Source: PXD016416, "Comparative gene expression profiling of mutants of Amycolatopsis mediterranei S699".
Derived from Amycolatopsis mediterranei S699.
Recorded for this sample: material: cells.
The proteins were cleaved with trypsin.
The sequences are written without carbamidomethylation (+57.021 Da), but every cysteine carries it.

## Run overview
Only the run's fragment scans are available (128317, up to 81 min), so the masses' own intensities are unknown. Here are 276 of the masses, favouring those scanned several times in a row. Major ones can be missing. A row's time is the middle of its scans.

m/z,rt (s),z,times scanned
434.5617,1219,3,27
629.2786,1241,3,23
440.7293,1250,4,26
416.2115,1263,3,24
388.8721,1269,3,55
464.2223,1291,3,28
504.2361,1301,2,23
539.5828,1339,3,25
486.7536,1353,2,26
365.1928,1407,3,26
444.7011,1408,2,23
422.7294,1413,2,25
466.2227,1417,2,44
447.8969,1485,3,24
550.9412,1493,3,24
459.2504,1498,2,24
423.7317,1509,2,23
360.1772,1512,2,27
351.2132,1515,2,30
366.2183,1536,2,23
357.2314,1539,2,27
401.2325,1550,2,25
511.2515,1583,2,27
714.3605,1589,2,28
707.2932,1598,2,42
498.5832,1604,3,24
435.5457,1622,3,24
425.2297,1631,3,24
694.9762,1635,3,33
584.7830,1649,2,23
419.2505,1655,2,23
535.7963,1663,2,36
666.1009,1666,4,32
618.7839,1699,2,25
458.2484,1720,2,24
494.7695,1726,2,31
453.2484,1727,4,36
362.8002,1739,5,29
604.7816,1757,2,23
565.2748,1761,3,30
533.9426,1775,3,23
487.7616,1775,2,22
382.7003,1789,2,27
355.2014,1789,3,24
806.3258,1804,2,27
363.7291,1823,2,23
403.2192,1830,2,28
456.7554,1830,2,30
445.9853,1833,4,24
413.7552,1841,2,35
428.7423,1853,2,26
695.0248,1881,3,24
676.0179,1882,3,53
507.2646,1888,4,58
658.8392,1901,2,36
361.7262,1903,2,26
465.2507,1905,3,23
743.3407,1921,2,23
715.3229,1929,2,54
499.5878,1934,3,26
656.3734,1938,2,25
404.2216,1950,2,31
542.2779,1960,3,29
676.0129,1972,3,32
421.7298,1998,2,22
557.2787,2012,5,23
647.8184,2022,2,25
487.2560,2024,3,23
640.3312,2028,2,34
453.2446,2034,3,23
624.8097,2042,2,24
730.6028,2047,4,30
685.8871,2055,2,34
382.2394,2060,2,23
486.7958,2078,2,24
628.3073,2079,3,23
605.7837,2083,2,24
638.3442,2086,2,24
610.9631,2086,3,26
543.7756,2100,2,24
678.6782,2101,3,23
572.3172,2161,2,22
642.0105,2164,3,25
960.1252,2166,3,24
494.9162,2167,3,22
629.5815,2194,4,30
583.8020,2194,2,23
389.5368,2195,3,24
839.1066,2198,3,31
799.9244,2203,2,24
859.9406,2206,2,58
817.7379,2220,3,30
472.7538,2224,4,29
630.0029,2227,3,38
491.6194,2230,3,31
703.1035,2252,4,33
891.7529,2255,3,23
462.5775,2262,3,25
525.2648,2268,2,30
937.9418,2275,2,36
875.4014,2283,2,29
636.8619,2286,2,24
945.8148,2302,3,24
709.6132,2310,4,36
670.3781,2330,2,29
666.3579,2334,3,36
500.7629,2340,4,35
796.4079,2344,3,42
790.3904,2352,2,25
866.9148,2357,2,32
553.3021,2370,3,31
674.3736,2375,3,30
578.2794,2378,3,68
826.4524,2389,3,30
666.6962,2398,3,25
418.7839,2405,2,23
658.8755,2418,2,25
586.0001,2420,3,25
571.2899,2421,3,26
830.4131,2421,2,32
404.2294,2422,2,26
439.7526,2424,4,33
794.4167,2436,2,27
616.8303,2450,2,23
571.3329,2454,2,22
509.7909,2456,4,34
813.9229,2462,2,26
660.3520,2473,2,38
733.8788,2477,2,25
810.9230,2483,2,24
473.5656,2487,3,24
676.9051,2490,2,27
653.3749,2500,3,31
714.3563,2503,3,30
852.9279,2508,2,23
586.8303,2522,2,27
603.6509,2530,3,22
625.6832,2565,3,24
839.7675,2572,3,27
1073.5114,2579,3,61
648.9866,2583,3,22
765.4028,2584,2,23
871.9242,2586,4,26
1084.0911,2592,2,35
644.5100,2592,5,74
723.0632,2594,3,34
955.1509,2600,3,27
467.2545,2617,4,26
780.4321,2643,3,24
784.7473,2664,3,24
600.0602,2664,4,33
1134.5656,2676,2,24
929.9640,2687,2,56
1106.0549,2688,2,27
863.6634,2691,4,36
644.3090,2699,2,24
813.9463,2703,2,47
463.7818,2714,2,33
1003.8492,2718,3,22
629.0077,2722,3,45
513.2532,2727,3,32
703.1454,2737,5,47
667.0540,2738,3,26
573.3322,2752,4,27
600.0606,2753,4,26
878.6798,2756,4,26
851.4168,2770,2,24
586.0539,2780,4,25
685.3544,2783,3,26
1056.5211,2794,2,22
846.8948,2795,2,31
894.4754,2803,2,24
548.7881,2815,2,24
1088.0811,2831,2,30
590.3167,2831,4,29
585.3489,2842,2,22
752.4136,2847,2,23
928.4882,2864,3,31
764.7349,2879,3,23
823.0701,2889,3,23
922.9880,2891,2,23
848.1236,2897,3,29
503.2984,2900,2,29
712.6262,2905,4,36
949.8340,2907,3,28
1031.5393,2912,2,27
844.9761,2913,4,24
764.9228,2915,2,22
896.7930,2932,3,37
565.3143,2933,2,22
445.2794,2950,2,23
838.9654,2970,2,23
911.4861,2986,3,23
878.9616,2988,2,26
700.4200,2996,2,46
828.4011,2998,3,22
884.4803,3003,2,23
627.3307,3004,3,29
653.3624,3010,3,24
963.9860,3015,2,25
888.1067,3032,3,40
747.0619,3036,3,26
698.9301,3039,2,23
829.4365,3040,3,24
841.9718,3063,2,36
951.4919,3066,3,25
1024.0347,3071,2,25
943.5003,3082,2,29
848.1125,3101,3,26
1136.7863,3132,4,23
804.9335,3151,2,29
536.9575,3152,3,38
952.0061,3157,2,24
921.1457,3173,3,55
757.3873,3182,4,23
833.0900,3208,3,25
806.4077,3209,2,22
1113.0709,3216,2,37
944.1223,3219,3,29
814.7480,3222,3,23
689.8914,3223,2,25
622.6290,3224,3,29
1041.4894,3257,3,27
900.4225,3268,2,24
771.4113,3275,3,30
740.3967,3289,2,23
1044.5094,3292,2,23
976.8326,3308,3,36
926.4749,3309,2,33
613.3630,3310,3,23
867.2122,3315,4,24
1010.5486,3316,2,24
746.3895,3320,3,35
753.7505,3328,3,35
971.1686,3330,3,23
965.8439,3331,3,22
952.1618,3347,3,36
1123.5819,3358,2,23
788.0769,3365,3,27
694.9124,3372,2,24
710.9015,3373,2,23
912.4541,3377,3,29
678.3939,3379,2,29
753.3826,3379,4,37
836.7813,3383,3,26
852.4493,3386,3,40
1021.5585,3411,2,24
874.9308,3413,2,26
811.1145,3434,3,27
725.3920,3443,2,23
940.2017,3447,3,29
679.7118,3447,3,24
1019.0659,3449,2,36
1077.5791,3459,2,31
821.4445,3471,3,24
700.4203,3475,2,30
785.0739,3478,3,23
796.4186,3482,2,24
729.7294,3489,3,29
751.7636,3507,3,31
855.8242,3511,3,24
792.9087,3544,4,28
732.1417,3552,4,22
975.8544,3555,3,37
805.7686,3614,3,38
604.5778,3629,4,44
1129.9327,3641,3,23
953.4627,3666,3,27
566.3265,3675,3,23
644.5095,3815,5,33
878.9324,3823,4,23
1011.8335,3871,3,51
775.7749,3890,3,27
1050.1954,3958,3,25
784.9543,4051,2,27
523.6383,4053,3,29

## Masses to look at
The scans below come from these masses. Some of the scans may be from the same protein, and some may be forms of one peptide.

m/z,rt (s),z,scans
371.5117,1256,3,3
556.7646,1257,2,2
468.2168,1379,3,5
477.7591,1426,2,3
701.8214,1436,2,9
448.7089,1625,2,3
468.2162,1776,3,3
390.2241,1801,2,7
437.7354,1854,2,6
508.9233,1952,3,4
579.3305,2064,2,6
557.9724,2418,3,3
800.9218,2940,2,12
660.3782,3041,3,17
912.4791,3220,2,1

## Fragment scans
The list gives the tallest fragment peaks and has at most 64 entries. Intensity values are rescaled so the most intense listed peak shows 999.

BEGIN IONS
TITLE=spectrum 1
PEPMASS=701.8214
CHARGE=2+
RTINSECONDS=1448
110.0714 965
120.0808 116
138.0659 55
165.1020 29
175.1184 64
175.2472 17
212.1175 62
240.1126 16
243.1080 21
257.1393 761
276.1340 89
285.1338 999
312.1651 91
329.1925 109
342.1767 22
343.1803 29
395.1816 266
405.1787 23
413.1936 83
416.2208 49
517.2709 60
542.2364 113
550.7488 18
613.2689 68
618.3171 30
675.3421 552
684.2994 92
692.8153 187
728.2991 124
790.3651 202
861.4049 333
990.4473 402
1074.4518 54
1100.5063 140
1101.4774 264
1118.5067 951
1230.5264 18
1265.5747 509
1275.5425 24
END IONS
Ranked matches: {"HFQEADGTTSPGR": "secure, 99%"}
Fragment assignments: 175.1184 -> y1, 329.1925 -> y3, 416.2208 -> y4, 517.2709 -> y5, 618.3171 -> y6, 675.3421 -> y7, 790.3651 -> y8, 861.4049 -> y9, 990.4473 -> y10, 1118.5067 -> y11, 1265.5747 -> y12, 285.1338 -> b2, 413.1936 -> b3, 542.2364 -> b4, 613.2689 -> b5, 728.2991 -> b6, 1074.4518 -> b10, 312.1651 -> y3-NH3, 1100.5063 -> y11-H2O, 1101.4774 -> y11-NH3, 550.7488 -> y11-H2O++, 395.1816 -> b3-H2O, 257.1393 -> a2, 692.8153 -> precursor-H2O++, 276.1340 -> internal-FQ, 405.1787 -> internal-FQE, 110.0714 -> imm. H, 120.0808 -> imm. F

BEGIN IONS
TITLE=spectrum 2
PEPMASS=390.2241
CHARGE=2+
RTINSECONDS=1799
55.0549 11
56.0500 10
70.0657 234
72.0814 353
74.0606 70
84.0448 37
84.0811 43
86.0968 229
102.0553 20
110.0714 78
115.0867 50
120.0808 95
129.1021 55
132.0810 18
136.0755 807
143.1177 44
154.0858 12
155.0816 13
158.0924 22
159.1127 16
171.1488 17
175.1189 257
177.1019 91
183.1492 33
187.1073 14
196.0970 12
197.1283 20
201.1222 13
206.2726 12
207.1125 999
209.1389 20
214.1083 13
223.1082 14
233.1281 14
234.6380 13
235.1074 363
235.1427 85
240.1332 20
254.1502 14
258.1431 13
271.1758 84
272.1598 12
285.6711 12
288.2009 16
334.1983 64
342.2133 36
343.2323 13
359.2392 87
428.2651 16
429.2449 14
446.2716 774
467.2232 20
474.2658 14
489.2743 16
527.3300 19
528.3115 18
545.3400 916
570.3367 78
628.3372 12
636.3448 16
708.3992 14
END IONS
Ranked matches: {"AYVSALR": "secure, 99%"}
Fragment assignments: 175.1189 -> y1, 288.2009 -> y2, 359.2392 -> y3, 446.2716 -> y4, 545.3400 -> y5, 708.3992 -> y6, 235.1074 -> b2, 158.0924 -> y1-NH3, 271.1758 -> y2-NH3, 342.2133 -> y3-NH3, 428.2651 -> y4-H2O, 429.2449 -> y4-NH3, 527.3300 -> y5-H2O, 528.3115 -> y5-NH3, 207.1125 -> a2, 159.1127 -> internal-VS-CO, 187.1073 -> internal-VS, 240.1332 -> internal-VSA-H2O, 254.1502 -> internal-SAL-H2O, 258.1431 -> internal-VSA, 272.1598 -> internal-SAL, 72.0814 -> imm. V, 86.0968 -> imm. L/I, 136.0755 -> imm. Y

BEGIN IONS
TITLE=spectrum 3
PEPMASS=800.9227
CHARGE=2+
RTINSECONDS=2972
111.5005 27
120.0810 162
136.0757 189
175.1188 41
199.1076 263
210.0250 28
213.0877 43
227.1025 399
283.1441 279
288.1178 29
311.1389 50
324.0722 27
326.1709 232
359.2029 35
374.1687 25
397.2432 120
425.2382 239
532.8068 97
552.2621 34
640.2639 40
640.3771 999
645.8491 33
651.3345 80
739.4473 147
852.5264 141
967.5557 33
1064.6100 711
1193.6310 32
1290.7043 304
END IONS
Ranked matches: {"YFPEPDLVPIAPSR": "secure, 99%"}
Fragment assignments: 175.1188 -> y1, 359.2029 -> y3, 640.3771 -> y6, 739.4473 -> y7, 852.5264 -> y8, 967.5557 -> y9, 1064.6100 -> y10, 532.8068 -> y10++, 1290.7043 -> y12, 645.8491 -> y12++, 311.1389 -> b2, 283.1441 -> a2, 199.1076 -> internal-PE-CO, 213.0877 -> internal-PD, 227.1025 -> internal-PE, 326.1709 -> internal-PDL, 374.1687 -> internal-FPE, 425.2382 -> internal-PDLV, 552.2621 -> internal-PEPDL, 651.3345 -> internal-PEPDLV, 120.0810 -> imm. F, 136.0757 -> imm. Y

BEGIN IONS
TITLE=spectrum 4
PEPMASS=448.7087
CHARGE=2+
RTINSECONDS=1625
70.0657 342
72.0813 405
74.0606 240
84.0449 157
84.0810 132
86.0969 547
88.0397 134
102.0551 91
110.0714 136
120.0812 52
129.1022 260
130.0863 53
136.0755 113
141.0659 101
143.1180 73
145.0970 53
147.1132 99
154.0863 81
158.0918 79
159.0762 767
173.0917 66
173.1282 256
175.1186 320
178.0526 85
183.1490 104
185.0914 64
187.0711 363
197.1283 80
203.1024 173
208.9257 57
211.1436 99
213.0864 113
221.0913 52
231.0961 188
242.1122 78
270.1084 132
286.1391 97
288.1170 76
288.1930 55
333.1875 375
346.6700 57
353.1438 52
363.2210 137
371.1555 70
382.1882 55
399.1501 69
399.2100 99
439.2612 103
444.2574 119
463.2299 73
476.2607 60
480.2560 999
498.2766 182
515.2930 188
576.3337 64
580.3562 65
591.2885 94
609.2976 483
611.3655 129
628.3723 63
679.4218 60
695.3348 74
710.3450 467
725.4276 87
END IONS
Ranked matches: {"DATEFGTR": "secure, 99%"}
Fragment assignments: 175.1186 -> y1, 333.1875 -> y3, 480.2560 -> y4, 609.2976 -> y5, 710.3450 -> y6, 187.0711 -> b2, 288.1170 -> b3, 158.0918 -> y1-NH3, 463.2299 -> y4-NH3, 591.2885 -> y5-H2O, 346.6700 -> y6-H2O++, 382.1882 -> y7-H2O++, 270.1084 -> b3-H2O, 399.1501 -> b4-H2O, 88.0397 -> a1, 159.0762 -> a2, 145.0970 -> internal-AT-CO, 173.0917 -> internal-AT, 203.1024 -> internal-TE-CO, 213.0864 -> internal-TE-H2O, 231.0961 -> internal-TE, 74.0606 -> imm. T, 84.0449 -> imm. E-H2O, 102.0551 -> imm. E, 120.0812 -> imm. F

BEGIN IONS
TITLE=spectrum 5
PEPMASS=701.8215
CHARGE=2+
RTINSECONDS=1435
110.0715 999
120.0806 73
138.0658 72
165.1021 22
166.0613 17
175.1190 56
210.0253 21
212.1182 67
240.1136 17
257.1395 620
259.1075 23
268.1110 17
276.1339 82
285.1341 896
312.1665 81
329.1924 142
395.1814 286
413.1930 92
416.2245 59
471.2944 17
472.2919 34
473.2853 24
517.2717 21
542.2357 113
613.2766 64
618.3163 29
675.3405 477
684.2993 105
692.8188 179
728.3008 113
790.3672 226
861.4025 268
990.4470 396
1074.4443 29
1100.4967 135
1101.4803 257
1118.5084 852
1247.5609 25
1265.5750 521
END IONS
The same precursor as scan 1 and at about the same time. The peaks in common include scan 1's y5, y6, y7, y8, y9, y10, y11 and y12.
Ranked matches: {"HFQEADGTTSPGR": "secure, 99%"}
Fragment assignments: 175.1190 -> y1, 329.1924 -> y3, 416.2245 -> y4, 517.2717 -> y5, 618.3163 -> y6, 675.3405 -> y7, 790.3672 -> y8, 861.4025 -> y9, 990.4470 -> y10, 1118.5084 -> y11, 1265.5750 -> y12, 285.1341 -> b2, 413.1930 -> b3, 542.2357 -> b4, 613.2766 -> b5, 728.3008 -> b6, 1074.4443 -> b10, 312.1665 -> y3-NH3, 1100.4967 -> y11-H2O, 1101.4803 -> y11-NH3, 1247.5609 -> y12-H2O, 395.1814 -> b3-H2O, 257.1395 -> a2, 692.8188 -> precursor-H2O++, 276.1339 -> internal-FQ, 110.0715 -> imm. H, 120.0806 -> imm. F

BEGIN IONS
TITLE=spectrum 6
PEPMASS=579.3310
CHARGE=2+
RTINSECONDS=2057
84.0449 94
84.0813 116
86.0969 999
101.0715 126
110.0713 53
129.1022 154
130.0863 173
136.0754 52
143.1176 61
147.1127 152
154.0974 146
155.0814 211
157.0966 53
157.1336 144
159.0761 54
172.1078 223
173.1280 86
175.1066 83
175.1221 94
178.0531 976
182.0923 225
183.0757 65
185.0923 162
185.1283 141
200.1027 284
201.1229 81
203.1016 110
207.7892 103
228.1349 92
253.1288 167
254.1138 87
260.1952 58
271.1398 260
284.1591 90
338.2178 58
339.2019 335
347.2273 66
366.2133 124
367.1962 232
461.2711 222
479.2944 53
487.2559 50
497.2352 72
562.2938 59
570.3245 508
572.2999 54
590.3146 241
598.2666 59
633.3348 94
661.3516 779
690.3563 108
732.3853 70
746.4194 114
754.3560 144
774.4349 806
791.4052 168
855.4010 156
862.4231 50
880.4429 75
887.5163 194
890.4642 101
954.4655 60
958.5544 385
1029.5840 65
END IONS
Ranked matches: {"QAAILAEGGSIK": "secure, 99%"}
Fragment assignments: 147.1127 -> y1, 260.1952 -> y2, 347.2273 -> y3, 461.2711 -> y5, 590.3146 -> y6, 661.3516 -> y7, 774.4349 -> y8, 887.5163 -> y9, 958.5544 -> y10, 1029.5840 -> y11, 200.1027 -> b2, 271.1398 -> b3, 129.1022 -> y1-H2O, 130.0863 -> y1-NH3, 572.2999 -> y6-H2O, 182.0923 -> b2-H2O, 183.0757 -> b2-NH3, 253.1288 -> b3-H2O, 254.1138 -> b3-NH3, 366.2133 -> b4-H2O, 367.1962 -> b4-NH3, 479.2944 -> b5-H2O, 880.4429 -> b10-H2O, 101.0715 -> a1, 172.1078 -> a2, 570.3245 -> precursor-H2O++, 157.1336 -> internal-AI-CO, 173.1280 -> internal-SI-CO, 185.1283 -> internal-AI, 201.1229 -> internal-SI, 84.0449 -> imm. E-H2O, 84.0813 -> imm. K-NH3, 86.0969 -> imm. L/I

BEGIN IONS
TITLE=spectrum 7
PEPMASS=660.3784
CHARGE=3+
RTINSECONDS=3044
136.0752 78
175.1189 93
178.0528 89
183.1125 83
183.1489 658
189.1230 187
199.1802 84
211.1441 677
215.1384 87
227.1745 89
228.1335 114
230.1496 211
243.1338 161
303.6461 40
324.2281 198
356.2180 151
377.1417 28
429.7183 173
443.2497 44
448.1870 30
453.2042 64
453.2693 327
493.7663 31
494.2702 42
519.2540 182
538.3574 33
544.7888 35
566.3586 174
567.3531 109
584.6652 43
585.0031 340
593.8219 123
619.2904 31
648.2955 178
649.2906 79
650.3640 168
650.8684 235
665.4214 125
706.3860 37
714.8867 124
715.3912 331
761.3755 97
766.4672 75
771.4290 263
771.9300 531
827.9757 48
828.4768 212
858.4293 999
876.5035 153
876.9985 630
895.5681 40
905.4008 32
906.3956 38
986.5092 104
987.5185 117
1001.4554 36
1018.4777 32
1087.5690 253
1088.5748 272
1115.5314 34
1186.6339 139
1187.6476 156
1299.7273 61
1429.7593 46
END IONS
Ranked matches: {"AGVPLIEIVTKPIEGTGER": "secure, 99%"}
Fragment assignments: 175.1189 -> y1, 519.2540 -> y5, 648.2955 -> y6, 761.3755 -> y7, 858.4293 -> y8, 429.7183 -> y8++, 986.5092 -> y9, 493.7663 -> y9++, 1087.5690 -> y10, 1186.6339 -> y11, 593.8219 -> y11++, 1299.7273 -> y12, 650.3640 -> y12++, 714.8867 -> y13++, 771.4290 -> y14++, 827.9757 -> y15++, 876.5035 -> y16++, 584.6652 -> y16+++, 228.1335 -> b3, 324.2281 -> internal-PLI, 356.2180 -> internal-LIE, 443.2497 -> internal-EIVT, 453.2693 -> internal-PLIE, 665.4214 -> internal-PLIEIV, 650.8684 -> y12++ M+1, 987.5185 -> y9 M+1, 1088.5748 -> y10 M+1, 1187.6476 -> y11 M+1

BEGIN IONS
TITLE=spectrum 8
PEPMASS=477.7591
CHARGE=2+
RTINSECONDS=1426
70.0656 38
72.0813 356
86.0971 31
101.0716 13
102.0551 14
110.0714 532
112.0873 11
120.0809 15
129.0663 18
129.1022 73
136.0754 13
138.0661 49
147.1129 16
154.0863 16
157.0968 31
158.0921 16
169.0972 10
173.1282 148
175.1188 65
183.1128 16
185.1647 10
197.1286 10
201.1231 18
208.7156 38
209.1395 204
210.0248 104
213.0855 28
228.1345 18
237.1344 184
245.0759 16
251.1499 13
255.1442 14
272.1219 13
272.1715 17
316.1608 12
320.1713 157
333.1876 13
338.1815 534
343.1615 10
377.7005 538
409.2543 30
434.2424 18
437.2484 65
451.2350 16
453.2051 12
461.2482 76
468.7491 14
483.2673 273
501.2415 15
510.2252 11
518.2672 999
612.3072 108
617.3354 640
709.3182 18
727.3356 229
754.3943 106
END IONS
Ranked matches: {"SLHVGGATGR": "secure, 99%"}
Fragment assignments: 175.1188 -> y1, 333.1876 -> y3, 461.2482 -> y5, 518.2672 -> y6, 617.3354 -> y7, 754.3943 -> y8, 377.7005 -> y8++, 434.2424 -> y9++, 201.1231 -> b2, 338.1815 -> b3, 437.2484 -> b4, 158.0921 -> y1-NH3, 316.1608 -> y3-NH3, 501.2415 -> y6-NH3, 183.1128 -> b2-H2O, 320.1713 -> b3-H2O, 173.1282 -> a2, 409.2543 -> a4, 468.7491 -> precursor-H2O++, 129.1022 -> internal-VG-CO, 157.0968 -> internal-VG, 209.1395 -> internal-HV-CO, 237.1344 -> internal-HV, 251.1499 -> internal-LH, 72.0813 -> imm. V, 86.0971 -> imm. L/I, 110.0714 -> imm. H, 112.0873 -> imm. R-NH3
Probable co-eluting peptide: AGVDEPNPR/2 at m/z 477.73, with 129.0663 -> b2, 228.1345 -> b3, 272.1715 -> y2, 343.1615 -> b4, 483.2673 -> y4, 612.3072 -> y5, 727.3356 -> y6

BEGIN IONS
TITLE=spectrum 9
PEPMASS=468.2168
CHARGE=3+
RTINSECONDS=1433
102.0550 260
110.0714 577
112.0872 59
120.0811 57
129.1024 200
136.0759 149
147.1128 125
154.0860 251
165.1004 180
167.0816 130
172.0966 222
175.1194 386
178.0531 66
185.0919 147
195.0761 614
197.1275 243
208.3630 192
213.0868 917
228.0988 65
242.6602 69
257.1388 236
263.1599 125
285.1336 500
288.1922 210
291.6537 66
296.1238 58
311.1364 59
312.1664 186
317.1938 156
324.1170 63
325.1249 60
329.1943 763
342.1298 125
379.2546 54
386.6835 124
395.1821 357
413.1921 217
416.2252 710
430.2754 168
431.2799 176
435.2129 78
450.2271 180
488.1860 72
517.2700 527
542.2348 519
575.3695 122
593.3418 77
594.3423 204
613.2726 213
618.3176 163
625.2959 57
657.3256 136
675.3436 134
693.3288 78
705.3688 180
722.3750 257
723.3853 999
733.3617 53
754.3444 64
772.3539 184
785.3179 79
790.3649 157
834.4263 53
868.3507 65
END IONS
Same neutral mass as scan 5, in a different charge state and at about the same time. The peaks in common include scan 5's b5, y1, y3, y4, y5, y6, y7 and y8.
Ranked matches: {"HFQEADGTTSPGR": "secure, 99%"}
Fragment assignments: 175.1194 -> y1, 329.1943 -> y3, 165.1004 -> y3++, 416.2252 -> y4, 517.2700 -> y5, 618.3176 -> y6, 675.3436 -> y7, 790.3649 -> y8, 285.1336 -> b2, 413.1921 -> b3, 542.2348 -> b4, 613.2726 -> b5, 785.3179 -> b7, 312.1664 -> y3-NH3, 657.3256 -> y7-H2O, 772.3539 -> y8-H2O, 386.6835 -> y8-H2O++, 395.1821 -> b3-H2O, 868.3507 -> b8-H2O, 257.1388 -> a2, 167.0816 -> internal-SP-H2O, 185.0919 -> internal-SP, 102.0550 -> imm. E, 110.0714 -> imm. H, 112.0872 -> imm. R-NH3, 120.0811 -> imm. F

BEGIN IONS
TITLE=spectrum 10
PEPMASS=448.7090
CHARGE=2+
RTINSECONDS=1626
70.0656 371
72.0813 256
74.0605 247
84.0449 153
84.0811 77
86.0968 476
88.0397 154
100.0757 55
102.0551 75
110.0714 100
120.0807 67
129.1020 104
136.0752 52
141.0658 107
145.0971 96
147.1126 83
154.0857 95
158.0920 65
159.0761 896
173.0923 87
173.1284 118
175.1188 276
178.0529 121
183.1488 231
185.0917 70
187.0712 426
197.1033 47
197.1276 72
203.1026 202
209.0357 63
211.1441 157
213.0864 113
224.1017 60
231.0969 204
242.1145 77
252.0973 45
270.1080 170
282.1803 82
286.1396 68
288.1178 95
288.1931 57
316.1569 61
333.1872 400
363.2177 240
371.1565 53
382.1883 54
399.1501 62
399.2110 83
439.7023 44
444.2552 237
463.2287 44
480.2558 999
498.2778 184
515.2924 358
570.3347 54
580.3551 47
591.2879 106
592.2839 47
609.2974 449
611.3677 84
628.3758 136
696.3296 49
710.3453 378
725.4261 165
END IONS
Same precursor as scan 4 and at about the same time. Shared peaks include that scan's b2, b3, y1, y3, y4, y5 and y6.
Ranked matches: {"DATEFGTR": "secure, 99%"}
Fragment assignments: 175.1188 -> y1, 333.1872 -> y3, 480.2558 -> y4, 609.2974 -> y5, 710.3453 -> y6, 187.0712 -> b2, 288.1178 -> b3, 158.0920 -> y1-NH3, 316.1569 -> y3-NH3, 463.2287 -> y4-NH3, 591.2879 -> y5-H2O, 382.1883 -> y7-H2O++, 270.1080 -> b3-H2O, 399.1501 -> b4-H2O, 88.0397 -> a1, 159.0761 -> a2, 439.7023 -> precursor-H2O++, 145.0971 -> internal-AT-CO, 173.0923 -> internal-AT, 203.1026 -> internal-TE-CO, 213.0864 -> internal-TE-H2O, 231.0969 -> internal-TE, 74.0605 -> imm. T, 84.0449 -> imm. E-H2O, 102.0551 -> imm. E, 120.0807 -> imm. F

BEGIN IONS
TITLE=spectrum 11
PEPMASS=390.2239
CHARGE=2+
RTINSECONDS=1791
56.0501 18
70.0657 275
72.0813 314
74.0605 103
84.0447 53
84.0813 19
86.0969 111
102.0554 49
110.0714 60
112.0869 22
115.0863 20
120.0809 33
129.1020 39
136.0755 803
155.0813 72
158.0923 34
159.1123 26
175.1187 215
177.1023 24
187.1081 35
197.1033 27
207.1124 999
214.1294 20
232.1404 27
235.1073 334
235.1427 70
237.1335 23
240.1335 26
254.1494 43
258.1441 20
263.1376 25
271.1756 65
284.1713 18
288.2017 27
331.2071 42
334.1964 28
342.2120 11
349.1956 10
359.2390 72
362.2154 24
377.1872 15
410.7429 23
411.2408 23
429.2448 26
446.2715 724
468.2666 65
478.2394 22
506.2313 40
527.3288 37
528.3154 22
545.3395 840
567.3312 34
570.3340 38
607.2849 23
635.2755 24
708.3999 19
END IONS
The same precursor as scan 2 and at about the same time. Shared peaks include that scan's b2, y1, y2, y3, y4, y5 and y6.
Ranked matches: {"AYVSALR": "secure, 99%"}
Fragment assignments: 175.1187 -> y1, 288.2017 -> y2, 359.2390 -> y3, 446.2715 -> y4, 545.3395 -> y5, 708.3999 -> y6, 235.1073 -> b2, 158.0923 -> y1-NH3, 271.1756 -> y2-NH3, 342.2120 -> y3-NH3, 429.2448 -> y4-NH3, 527.3288 -> y5-H2O, 528.3154 -> y5-NH3, 207.1124 -> a2, 159.1123 -> internal-VS-CO, 187.1081 -> internal-VS, 235.1427 -> internal-YV-CO, 240.1335 -> internal-VSA-H2O, 258.1441 -> internal-VSA, 263.1376 -> internal-YV, 72.0813 -> imm. V, 86.0969 -> imm. L/I, 112.0869 -> imm. R-NH3, 136.0755 -> imm. Y

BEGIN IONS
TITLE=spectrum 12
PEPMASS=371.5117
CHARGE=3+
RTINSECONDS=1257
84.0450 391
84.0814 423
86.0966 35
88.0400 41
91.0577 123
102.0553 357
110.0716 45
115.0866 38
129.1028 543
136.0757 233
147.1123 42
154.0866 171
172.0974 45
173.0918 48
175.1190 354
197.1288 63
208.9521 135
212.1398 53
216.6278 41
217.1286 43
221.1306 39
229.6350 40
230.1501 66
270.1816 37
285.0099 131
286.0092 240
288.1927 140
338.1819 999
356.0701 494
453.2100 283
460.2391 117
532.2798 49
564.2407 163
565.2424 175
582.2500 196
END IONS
Ranked matches: {"TKETAEDYR": "secure, 99%"}
Fragment assignments: 175.1190 -> y1, 338.1819 -> y2, 453.2100 -> y3, 582.2500 -> y4, 230.1501 -> b2, 460.2391 -> b4, 564.2407 -> y4-H2O, 212.1398 -> b2-H2O, 84.0450 -> imm. E-H2O, 84.0814 -> imm. K-NH3, 88.0400 -> imm. D, 102.0553 -> imm. E, 136.0757 -> imm. Y

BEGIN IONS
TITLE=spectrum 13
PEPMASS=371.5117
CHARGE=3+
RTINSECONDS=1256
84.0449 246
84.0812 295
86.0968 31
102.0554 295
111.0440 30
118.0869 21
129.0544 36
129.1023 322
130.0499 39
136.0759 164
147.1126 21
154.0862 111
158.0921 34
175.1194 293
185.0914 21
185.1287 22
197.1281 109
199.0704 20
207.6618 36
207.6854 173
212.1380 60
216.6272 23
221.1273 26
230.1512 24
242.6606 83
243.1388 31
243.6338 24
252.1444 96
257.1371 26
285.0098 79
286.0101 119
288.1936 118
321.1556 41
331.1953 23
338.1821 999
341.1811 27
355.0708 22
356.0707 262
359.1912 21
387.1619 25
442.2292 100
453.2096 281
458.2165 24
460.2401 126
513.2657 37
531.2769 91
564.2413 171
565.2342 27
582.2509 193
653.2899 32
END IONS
The same precursor as scan 12 and at about the same time. The peaks in common include scan 12's b2, b4, y1, y2, y3 and y4.
Ranked matches: {"TKETAEDYR": "secure, 98%"}
Fragment assignments: 175.1194 -> y1, 338.1821 -> y2, 453.2096 -> y3, 582.2509 -> y4, 653.2899 -> y5, 230.1512 -> b2, 359.1912 -> b3, 460.2401 -> b4, 531.2769 -> b5, 158.0921 -> y1-NH3, 321.1556 -> y2-NH3, 564.2413 -> y4-H2O, 212.1380 -> b2-H2O, 341.1811 -> b3-H2O, 442.2292 -> b4-H2O, 513.2657 -> b5-H2O, 257.1371 -> b5-H2O++, 331.1953 -> a3, 84.0449 -> imm. E-H2O, 84.0812 -> imm. K-NH3, 102.0554 -> imm. E, 136.0759 -> imm. Y

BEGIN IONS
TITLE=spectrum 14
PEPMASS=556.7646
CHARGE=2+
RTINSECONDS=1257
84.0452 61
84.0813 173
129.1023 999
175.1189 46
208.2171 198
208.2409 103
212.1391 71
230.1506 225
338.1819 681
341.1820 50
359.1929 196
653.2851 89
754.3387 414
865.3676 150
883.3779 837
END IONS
Same neutral mass as scan 12, in a different charge state and at about the same time. Recurring here: that scan's b2, y1 and y2.
Ranked matches: {"TKETAEDYR": "secure, 99%"}
Fragment assignments: 175.1189 -> y1, 338.1819 -> y2, 653.2851 -> y5, 754.3387 -> y6, 883.3779 -> y7, 230.1506 -> b2, 359.1929 -> b3, 865.3676 -> y7-H2O, 212.1391 -> b2-H2O, 341.1820 -> b3-H2O, 84.0452 -> imm. E-H2O, 84.0813 -> imm. K-NH3

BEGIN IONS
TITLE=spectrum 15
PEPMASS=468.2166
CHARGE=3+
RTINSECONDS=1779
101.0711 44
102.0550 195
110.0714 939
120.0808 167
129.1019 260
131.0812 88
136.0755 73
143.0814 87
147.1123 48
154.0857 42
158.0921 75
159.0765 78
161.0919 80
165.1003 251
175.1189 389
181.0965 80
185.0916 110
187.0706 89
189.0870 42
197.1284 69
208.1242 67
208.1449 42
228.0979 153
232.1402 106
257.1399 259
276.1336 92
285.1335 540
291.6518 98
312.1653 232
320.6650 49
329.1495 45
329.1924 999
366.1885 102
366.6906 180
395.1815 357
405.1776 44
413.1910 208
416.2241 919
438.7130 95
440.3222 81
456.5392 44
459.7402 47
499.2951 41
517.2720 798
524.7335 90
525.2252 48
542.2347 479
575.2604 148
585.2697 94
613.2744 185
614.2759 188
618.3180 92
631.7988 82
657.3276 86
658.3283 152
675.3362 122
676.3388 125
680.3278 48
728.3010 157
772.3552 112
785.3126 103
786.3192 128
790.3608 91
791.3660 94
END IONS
The same neutral mass as scan 1, at another charge, but 6 min later. Recurring here: that scan's b6, y1, y3, y4, y5, y6, y7 and y8.
Ranked matches: {"HFQEADGTTSPGR": "secure, 99%"}
Fragment assignments: 175.1189 -> y1, 232.1402 -> y2, 329.1924 -> y3, 165.1003 -> y3++, 416.2241 -> y4, 517.2720 -> y5, 618.3180 -> y6, 675.3362 -> y7, 790.3608 -> y8, 285.1335 -> b2, 413.1910 -> b3, 542.2347 -> b4, 613.2744 -> b5, 728.3010 -> b6, 785.3126 -> b7, 158.0921 -> y1-NH3, 312.1653 -> y3-NH3, 657.3276 -> y7-H2O, 772.3552 -> y8-H2O, 395.1815 -> b3-H2O, 257.1399 -> a2, 131.0812 -> internal-GT-CO, 159.0765 -> internal-GT, 161.0919 -> internal-TS-CO, 185.0916 -> internal-SP, 187.0706 -> internal-AD, 189.0870 -> internal-TS, 276.1336 -> internal-FQ, 405.1776 -> internal-FQE, 101.0711 -> imm. Q, 102.0550 -> imm. E, 110.0714 -> imm. H, 120.0808 -> imm. F

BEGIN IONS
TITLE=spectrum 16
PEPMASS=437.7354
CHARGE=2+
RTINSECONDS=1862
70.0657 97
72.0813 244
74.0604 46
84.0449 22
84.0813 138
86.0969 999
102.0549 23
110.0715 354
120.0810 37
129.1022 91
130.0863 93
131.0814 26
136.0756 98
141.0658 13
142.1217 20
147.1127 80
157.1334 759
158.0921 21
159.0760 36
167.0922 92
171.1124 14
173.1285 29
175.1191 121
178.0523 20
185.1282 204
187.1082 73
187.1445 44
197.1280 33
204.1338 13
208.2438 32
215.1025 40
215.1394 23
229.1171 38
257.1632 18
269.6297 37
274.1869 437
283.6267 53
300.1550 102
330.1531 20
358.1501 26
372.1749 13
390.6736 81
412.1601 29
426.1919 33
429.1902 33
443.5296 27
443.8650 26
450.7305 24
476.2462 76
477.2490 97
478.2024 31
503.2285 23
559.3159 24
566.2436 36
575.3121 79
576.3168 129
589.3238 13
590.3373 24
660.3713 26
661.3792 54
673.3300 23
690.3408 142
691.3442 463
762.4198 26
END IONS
Ranked matches: {"ALDVSDVR": "secure, 98%"}
Fragment assignments: 175.1191 -> y1, 274.1869 -> y2, 476.2462 -> y4, 575.3121 -> y5, 690.3408 -> y6, 185.1282 -> b2, 300.1550 -> b3, 158.0921 -> y1-NH3, 257.1632 -> y2-NH3, 157.1334 -> a2, 187.1082 -> internal-VS, 215.1025 -> internal-DV, 229.1171 -> internal-LD, 72.0813 -> imm. V, 86.0969 -> imm. L/I

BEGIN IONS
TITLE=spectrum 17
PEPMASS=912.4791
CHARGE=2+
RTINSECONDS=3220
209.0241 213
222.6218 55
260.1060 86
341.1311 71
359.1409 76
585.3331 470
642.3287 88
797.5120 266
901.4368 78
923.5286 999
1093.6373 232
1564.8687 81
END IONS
Ranked matches: {"VCPTCLGLPGALPAVNGK": "uncertain, 60%"}
Fragment assignments: 585.3331 -> y6, 923.5286 -> y10, 1093.6373 -> y12, 1564.8687 -> y16, 260.1060 -> b2, 901.4368 -> b8, 359.1409 -> internal-CPT, 642.3287 -> internal-PTCLGL

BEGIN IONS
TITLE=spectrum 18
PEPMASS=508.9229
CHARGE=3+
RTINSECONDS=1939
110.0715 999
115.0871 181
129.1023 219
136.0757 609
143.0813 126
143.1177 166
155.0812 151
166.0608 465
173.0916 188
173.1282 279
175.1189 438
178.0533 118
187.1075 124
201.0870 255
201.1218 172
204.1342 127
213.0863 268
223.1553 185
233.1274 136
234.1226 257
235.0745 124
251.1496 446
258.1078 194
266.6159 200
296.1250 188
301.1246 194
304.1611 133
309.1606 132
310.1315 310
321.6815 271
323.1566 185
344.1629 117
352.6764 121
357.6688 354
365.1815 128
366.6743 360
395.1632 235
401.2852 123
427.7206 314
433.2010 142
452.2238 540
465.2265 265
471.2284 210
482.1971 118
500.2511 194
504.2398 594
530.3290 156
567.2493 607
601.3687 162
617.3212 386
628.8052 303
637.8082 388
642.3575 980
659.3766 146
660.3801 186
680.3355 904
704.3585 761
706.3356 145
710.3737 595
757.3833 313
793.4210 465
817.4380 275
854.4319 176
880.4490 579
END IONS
Ranked matches: {"IHGAEHSLLDYNR": "secure, 99%"}
Fragment assignments: 175.1189 -> y1, 452.2238 -> y3, 567.2493 -> y4, 680.3355 -> y5, 793.4210 -> y6, 880.4490 -> y7, 637.8082 -> y11++, 706.3356 -> y12++, 471.2284 -> y12+++, 251.1496 -> b2, 323.1566 -> b6++, 366.6743 -> b7++, 500.2511 -> y8-H2O++, 628.8052 -> y11-H2O++, 357.6688 -> b7-H2O++, 223.1553 -> a2, 173.1282 -> internal-SL-CO, 201.1218 -> internal-SL, 258.1078 -> internal-GAE, 395.1632 -> internal-HGAE, 110.0715 -> imm. H, 136.0757 -> imm. Y
Probable co-eluting peptide: EALSLAEER/2 at m/z 509.26, with 201.0870 -> b2, 304.1611 -> y2, 433.2010 -> y3, 504.2398 -> y4, 617.3212 -> y5, 704.3585 -> y6, 817.4380 -> y7

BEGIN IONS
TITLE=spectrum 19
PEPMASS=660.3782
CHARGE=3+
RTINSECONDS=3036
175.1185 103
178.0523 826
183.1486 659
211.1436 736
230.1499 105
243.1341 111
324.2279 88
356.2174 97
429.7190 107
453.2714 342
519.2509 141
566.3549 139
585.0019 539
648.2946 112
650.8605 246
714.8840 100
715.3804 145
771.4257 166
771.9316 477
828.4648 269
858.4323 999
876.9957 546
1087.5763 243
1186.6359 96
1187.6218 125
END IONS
The same precursor as scan 7 and at about the same time. The peaks in common include that scan's y5, y6, y8, y8++, y10, y11, y13++ and y14++.
Ranked matches: {"AGVPLIEIVTKPIEGTGER": "probable, 90%"}
Fragment assignments: 175.1185 -> y1, 519.2509 -> y5, 648.2946 -> y6, 858.4323 -> y8, 429.7190 -> y8++, 1087.5763 -> y10, 1186.6359 -> y11, 714.8840 -> y13++, 771.4257 -> y14++, 324.2279 -> internal-PLI, 356.2174 -> internal-LIE, 453.2714 -> internal-PLIE, 566.3549 -> internal-PLIEI, 715.3804 -> y13++ M+1

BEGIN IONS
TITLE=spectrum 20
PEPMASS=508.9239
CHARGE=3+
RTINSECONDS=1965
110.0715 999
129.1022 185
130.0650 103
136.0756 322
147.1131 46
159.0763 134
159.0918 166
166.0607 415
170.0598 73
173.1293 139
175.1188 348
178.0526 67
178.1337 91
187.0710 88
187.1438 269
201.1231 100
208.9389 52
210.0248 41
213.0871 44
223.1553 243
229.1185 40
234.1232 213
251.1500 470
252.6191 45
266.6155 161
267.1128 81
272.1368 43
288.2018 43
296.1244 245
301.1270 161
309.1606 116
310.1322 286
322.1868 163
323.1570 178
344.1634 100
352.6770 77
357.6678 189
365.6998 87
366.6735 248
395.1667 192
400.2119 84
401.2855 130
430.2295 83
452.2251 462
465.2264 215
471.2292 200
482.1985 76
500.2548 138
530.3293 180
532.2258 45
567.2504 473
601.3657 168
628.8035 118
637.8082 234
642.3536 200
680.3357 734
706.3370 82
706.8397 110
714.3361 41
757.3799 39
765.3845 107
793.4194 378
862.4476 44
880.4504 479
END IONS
The same precursor as scan 18 and at about the same time. Recurring here: scan 18's y3, y4, y5, y6, y7, y11++, y12++ and y12+++.
Ranked matches: {"IHGAEHSLLDYNR": "secure, 99%"}
Fragment assignments: 175.1188 -> y1, 452.2251 -> y3, 567.2504 -> y4, 680.3357 -> y5, 793.4194 -> y6, 880.4504 -> y7, 637.8082 -> y11++, 706.3370 -> y12++, 471.2292 -> y12+++, 251.1500 -> b2, 323.1570 -> b6++, 366.6735 -> b7++, 272.1368 -> y2-NH3, 862.4476 -> y7-H2O, 500.2548 -> y8-H2O++, 628.8035 -> y11-H2O++, 714.3361 -> b7-H2O, 357.6678 -> b7-H2O++, 223.1553 -> a2, 173.1293 -> internal-SL-CO, 201.1231 -> internal-SL, 229.1185 -> internal-LD, 395.1667 -> internal-HGAE, 110.0715 -> imm. H, 136.0756 -> imm. Y, 706.8397 -> y12++ M+1

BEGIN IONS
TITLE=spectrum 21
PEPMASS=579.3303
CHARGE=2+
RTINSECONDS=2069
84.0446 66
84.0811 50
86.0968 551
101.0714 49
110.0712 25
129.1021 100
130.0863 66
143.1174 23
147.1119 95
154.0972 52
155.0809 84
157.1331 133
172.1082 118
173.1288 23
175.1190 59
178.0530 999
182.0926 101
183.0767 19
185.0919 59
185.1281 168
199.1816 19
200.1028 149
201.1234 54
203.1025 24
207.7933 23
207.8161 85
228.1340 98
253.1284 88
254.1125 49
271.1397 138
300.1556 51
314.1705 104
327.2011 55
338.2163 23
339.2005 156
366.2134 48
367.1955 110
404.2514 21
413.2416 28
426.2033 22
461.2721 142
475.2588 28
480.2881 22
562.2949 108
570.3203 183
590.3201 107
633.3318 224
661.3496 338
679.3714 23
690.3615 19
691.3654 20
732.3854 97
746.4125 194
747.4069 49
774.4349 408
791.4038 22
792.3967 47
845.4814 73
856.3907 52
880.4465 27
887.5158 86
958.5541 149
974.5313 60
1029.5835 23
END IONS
Same precursor as scan 6 and at about the same time. Recurring here: that scan's y1, y5, y6, y7, y8, y9, y10 and y11.
Ranked matches: {"QAAILAEGGSIK": "secure, 99%"}
Fragment assignments: 147.1119 -> y1, 404.2514 -> y4, 461.2721 -> y5, 590.3201 -> y6, 661.3496 -> y7, 774.4349 -> y8, 887.5158 -> y9, 958.5541 -> y10, 1029.5835 -> y11, 200.1028 -> b2, 271.1397 -> b3, 129.1021 -> y1-H2O, 130.0863 -> y1-NH3, 182.0926 -> b2-H2O, 183.0767 -> b2-NH3, 253.1284 -> b3-H2O, 254.1125 -> b3-NH3, 366.2134 -> b4-H2O, 367.1955 -> b4-NH3, 679.3714 -> b7-H2O, 880.4465 -> b10-H2O, 101.0714 -> a1, 172.1082 -> a2, 570.3203 -> precursor-H2O++, 173.1288 -> internal-SI-CO, 201.1234 -> internal-SI, 84.0446 -> imm. E-H2O, 84.0811 -> imm. K-NH3, 86.0968 -> imm. L/I
Probable co-eluting peptide: LAEVLASGGVSR/2 at m/z 579.83, with 175.1190 -> y1, 185.1281 -> b2, 314.1705 -> b3, 413.2416 -> b4, 475.2588 -> y5, 562.2949 -> y6, 633.3318 -> y7, 746.4125 -> y8, 845.4814 -> y9, 974.5313 -> y10

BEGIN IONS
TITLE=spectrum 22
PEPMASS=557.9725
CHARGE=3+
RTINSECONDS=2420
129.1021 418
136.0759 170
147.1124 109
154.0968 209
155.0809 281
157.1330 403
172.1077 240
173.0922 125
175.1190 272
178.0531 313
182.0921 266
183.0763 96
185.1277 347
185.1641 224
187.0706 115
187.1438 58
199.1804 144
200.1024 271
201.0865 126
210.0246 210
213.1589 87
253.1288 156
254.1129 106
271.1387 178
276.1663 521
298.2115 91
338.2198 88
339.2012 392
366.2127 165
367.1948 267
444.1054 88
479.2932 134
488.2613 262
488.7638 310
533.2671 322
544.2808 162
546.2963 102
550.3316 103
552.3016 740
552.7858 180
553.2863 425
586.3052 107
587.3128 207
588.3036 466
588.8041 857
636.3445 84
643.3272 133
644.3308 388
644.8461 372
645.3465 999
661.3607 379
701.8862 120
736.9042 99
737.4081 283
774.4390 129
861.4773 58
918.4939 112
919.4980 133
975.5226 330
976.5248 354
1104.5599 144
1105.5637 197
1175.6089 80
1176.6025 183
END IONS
Against scan 6, this peptide measures about 514.25 Da heavier. Shared peaks include scan 6's b2 and b3. Shifted by that mass: scan 6's y1 to 661.3607 (y5 here), y2 to 774.4390 (y6 here), y3 to 861.4773 (y7 here), y5 to 975.5226 (y9 here), y6 to 1104.5599 (y10 here).
Ranked matches: {"QAAILAEGGSIKQETR": "secure, 99%"}
Fragment assignments: 175.1190 -> y1, 276.1663 -> y2, 533.2671 -> y4, 661.3607 -> y5, 774.4390 -> y6, 861.4773 -> y7, 918.4939 -> y8, 975.5226 -> y9, 488.2613 -> y9++, 1104.5599 -> y10, 552.7858 -> y10++, 1175.6089 -> y11, 588.3036 -> y11++, 644.8461 -> y12++, 736.9042 -> y14++, 200.1024 -> b2, 271.1387 -> b3, 644.3308 -> y5-NH3, 182.0921 -> b2-H2O, 183.0763 -> b2-NH3, 253.1288 -> b3-H2O, 254.1129 -> b3-NH3, 366.2127 -> b4-H2O, 367.1948 -> b4-NH3, 479.2932 -> b5-H2O, 550.3316 -> b6-H2O, 172.1077 -> a2, 552.3016 -> precursor-NH3+++, 157.1330 -> internal-AI-CO, 173.0922 -> internal-AE-CO, 185.1277 -> internal-AI, 187.0706 -> internal-EG, 201.0865 -> internal-AE, 298.2115 -> internal-AIL, 488.7638 -> y9++ M+1, 976.5248 -> y9 M+1, 1105.5637 -> y10 M+1

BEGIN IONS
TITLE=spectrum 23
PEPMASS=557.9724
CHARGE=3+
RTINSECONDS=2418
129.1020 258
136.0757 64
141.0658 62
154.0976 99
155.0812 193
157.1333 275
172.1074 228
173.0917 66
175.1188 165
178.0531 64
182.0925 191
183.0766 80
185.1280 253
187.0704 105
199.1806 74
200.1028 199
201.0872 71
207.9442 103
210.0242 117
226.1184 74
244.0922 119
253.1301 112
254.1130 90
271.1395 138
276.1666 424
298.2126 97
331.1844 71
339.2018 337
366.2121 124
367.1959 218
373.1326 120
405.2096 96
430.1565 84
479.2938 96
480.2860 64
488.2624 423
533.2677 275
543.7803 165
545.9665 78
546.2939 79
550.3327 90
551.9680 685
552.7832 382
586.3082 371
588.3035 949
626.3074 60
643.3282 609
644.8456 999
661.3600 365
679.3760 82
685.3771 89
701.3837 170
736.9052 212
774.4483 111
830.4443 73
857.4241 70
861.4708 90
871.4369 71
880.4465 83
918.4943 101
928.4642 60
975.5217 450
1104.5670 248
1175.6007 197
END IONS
The same precursor as scan 22 and at about the same time. The peaks in common include scan 22's y9, y9++, y10, y10++, y11, y11++, y12++ and y14++.
Ranked matches: {"QAAILAEGGSIKQETR": "secure, 99%"}
Fragment assignments: 175.1188 -> y1, 276.1666 -> y2, 405.2096 -> y3, 533.2677 -> y4, 661.3600 -> y5, 331.1844 -> y5++, 774.4483 -> y6, 861.4708 -> y7, 918.4943 -> y8, 975.5217 -> y9, 488.2624 -> y9++, 1104.5670 -> y10, 552.7832 -> y10++, 1175.6007 -> y11, 588.3035 -> y11++, 644.8456 -> y12++, 701.3837 -> y13++, 736.9052 -> y14++, 200.1028 -> b2, 271.1395 -> b3, 543.7803 -> y10-H2O++, 182.0925 -> b2-H2O, 183.0766 -> b2-NH3, 253.1301 -> b3-H2O, 254.1130 -> b3-NH3, 366.2121 -> b4-H2O, 367.1959 -> b4-NH3, 479.2938 -> b5-H2O, 480.2860 -> b5-NH3, 550.3327 -> b6-H2O, 679.3760 -> b7-H2O, 880.4465 -> b10-H2O, 172.1074 -> a2, 551.9680 -> precursor-H2O+++, 157.1333 -> internal-AI-CO, 173.0917 -> internal-AE-CO, 185.1280 -> internal-AI, 187.0704 -> internal-EG, 201.0872 -> internal-AE, 244.0922 -> internal-EGG, 298.2126 -> internal-AIL

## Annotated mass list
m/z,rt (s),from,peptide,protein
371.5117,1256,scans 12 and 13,TKETAEDYR,gatB
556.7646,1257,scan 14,TKETAEDYR,gatB
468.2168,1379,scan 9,HFQEADGTTSPGR,gatB
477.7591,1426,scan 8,SLHVGGATGR,gatB
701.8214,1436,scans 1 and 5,HFQEADGTTSPGR,gatB
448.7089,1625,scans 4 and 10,DATEFGTR,gatB
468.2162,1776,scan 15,HFQEADGTTSPGR,gatB
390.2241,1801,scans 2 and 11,AYVSALR,gatB
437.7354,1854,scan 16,ALDVSDVR,gatB
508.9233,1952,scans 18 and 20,IHGAEHSLLDYNR,gatB
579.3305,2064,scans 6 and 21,QAAILAEGGSIK,gatB
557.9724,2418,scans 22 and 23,QAAILAEGGSIKQETR,gatB
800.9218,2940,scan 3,YFPEPDLVPIAPSR,gatB
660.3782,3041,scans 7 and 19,AGVPLIEIVTKPIEGTGER,gatB
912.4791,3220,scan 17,VCPTCLGLPGALPAVNGK (uncertain),"gatB, if the peptide is right"

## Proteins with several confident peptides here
- Scans 1, 2, 3, 4, 5, 6, 7, 8, 9, 10, 11, 12, 13, 14, 15, 16, 18, 19, 20, 21, 22 and 23: 11 peptides of Aspartyl/glutamyl-tRNA(Asn/Gln) amidotransferase subunit B (gatB, A0A9R0NT65). These scans cover residues 142-183, 190-196, 201-208, 226-233 and 256-307 of its 498 residues. Scan 17 may belong here too.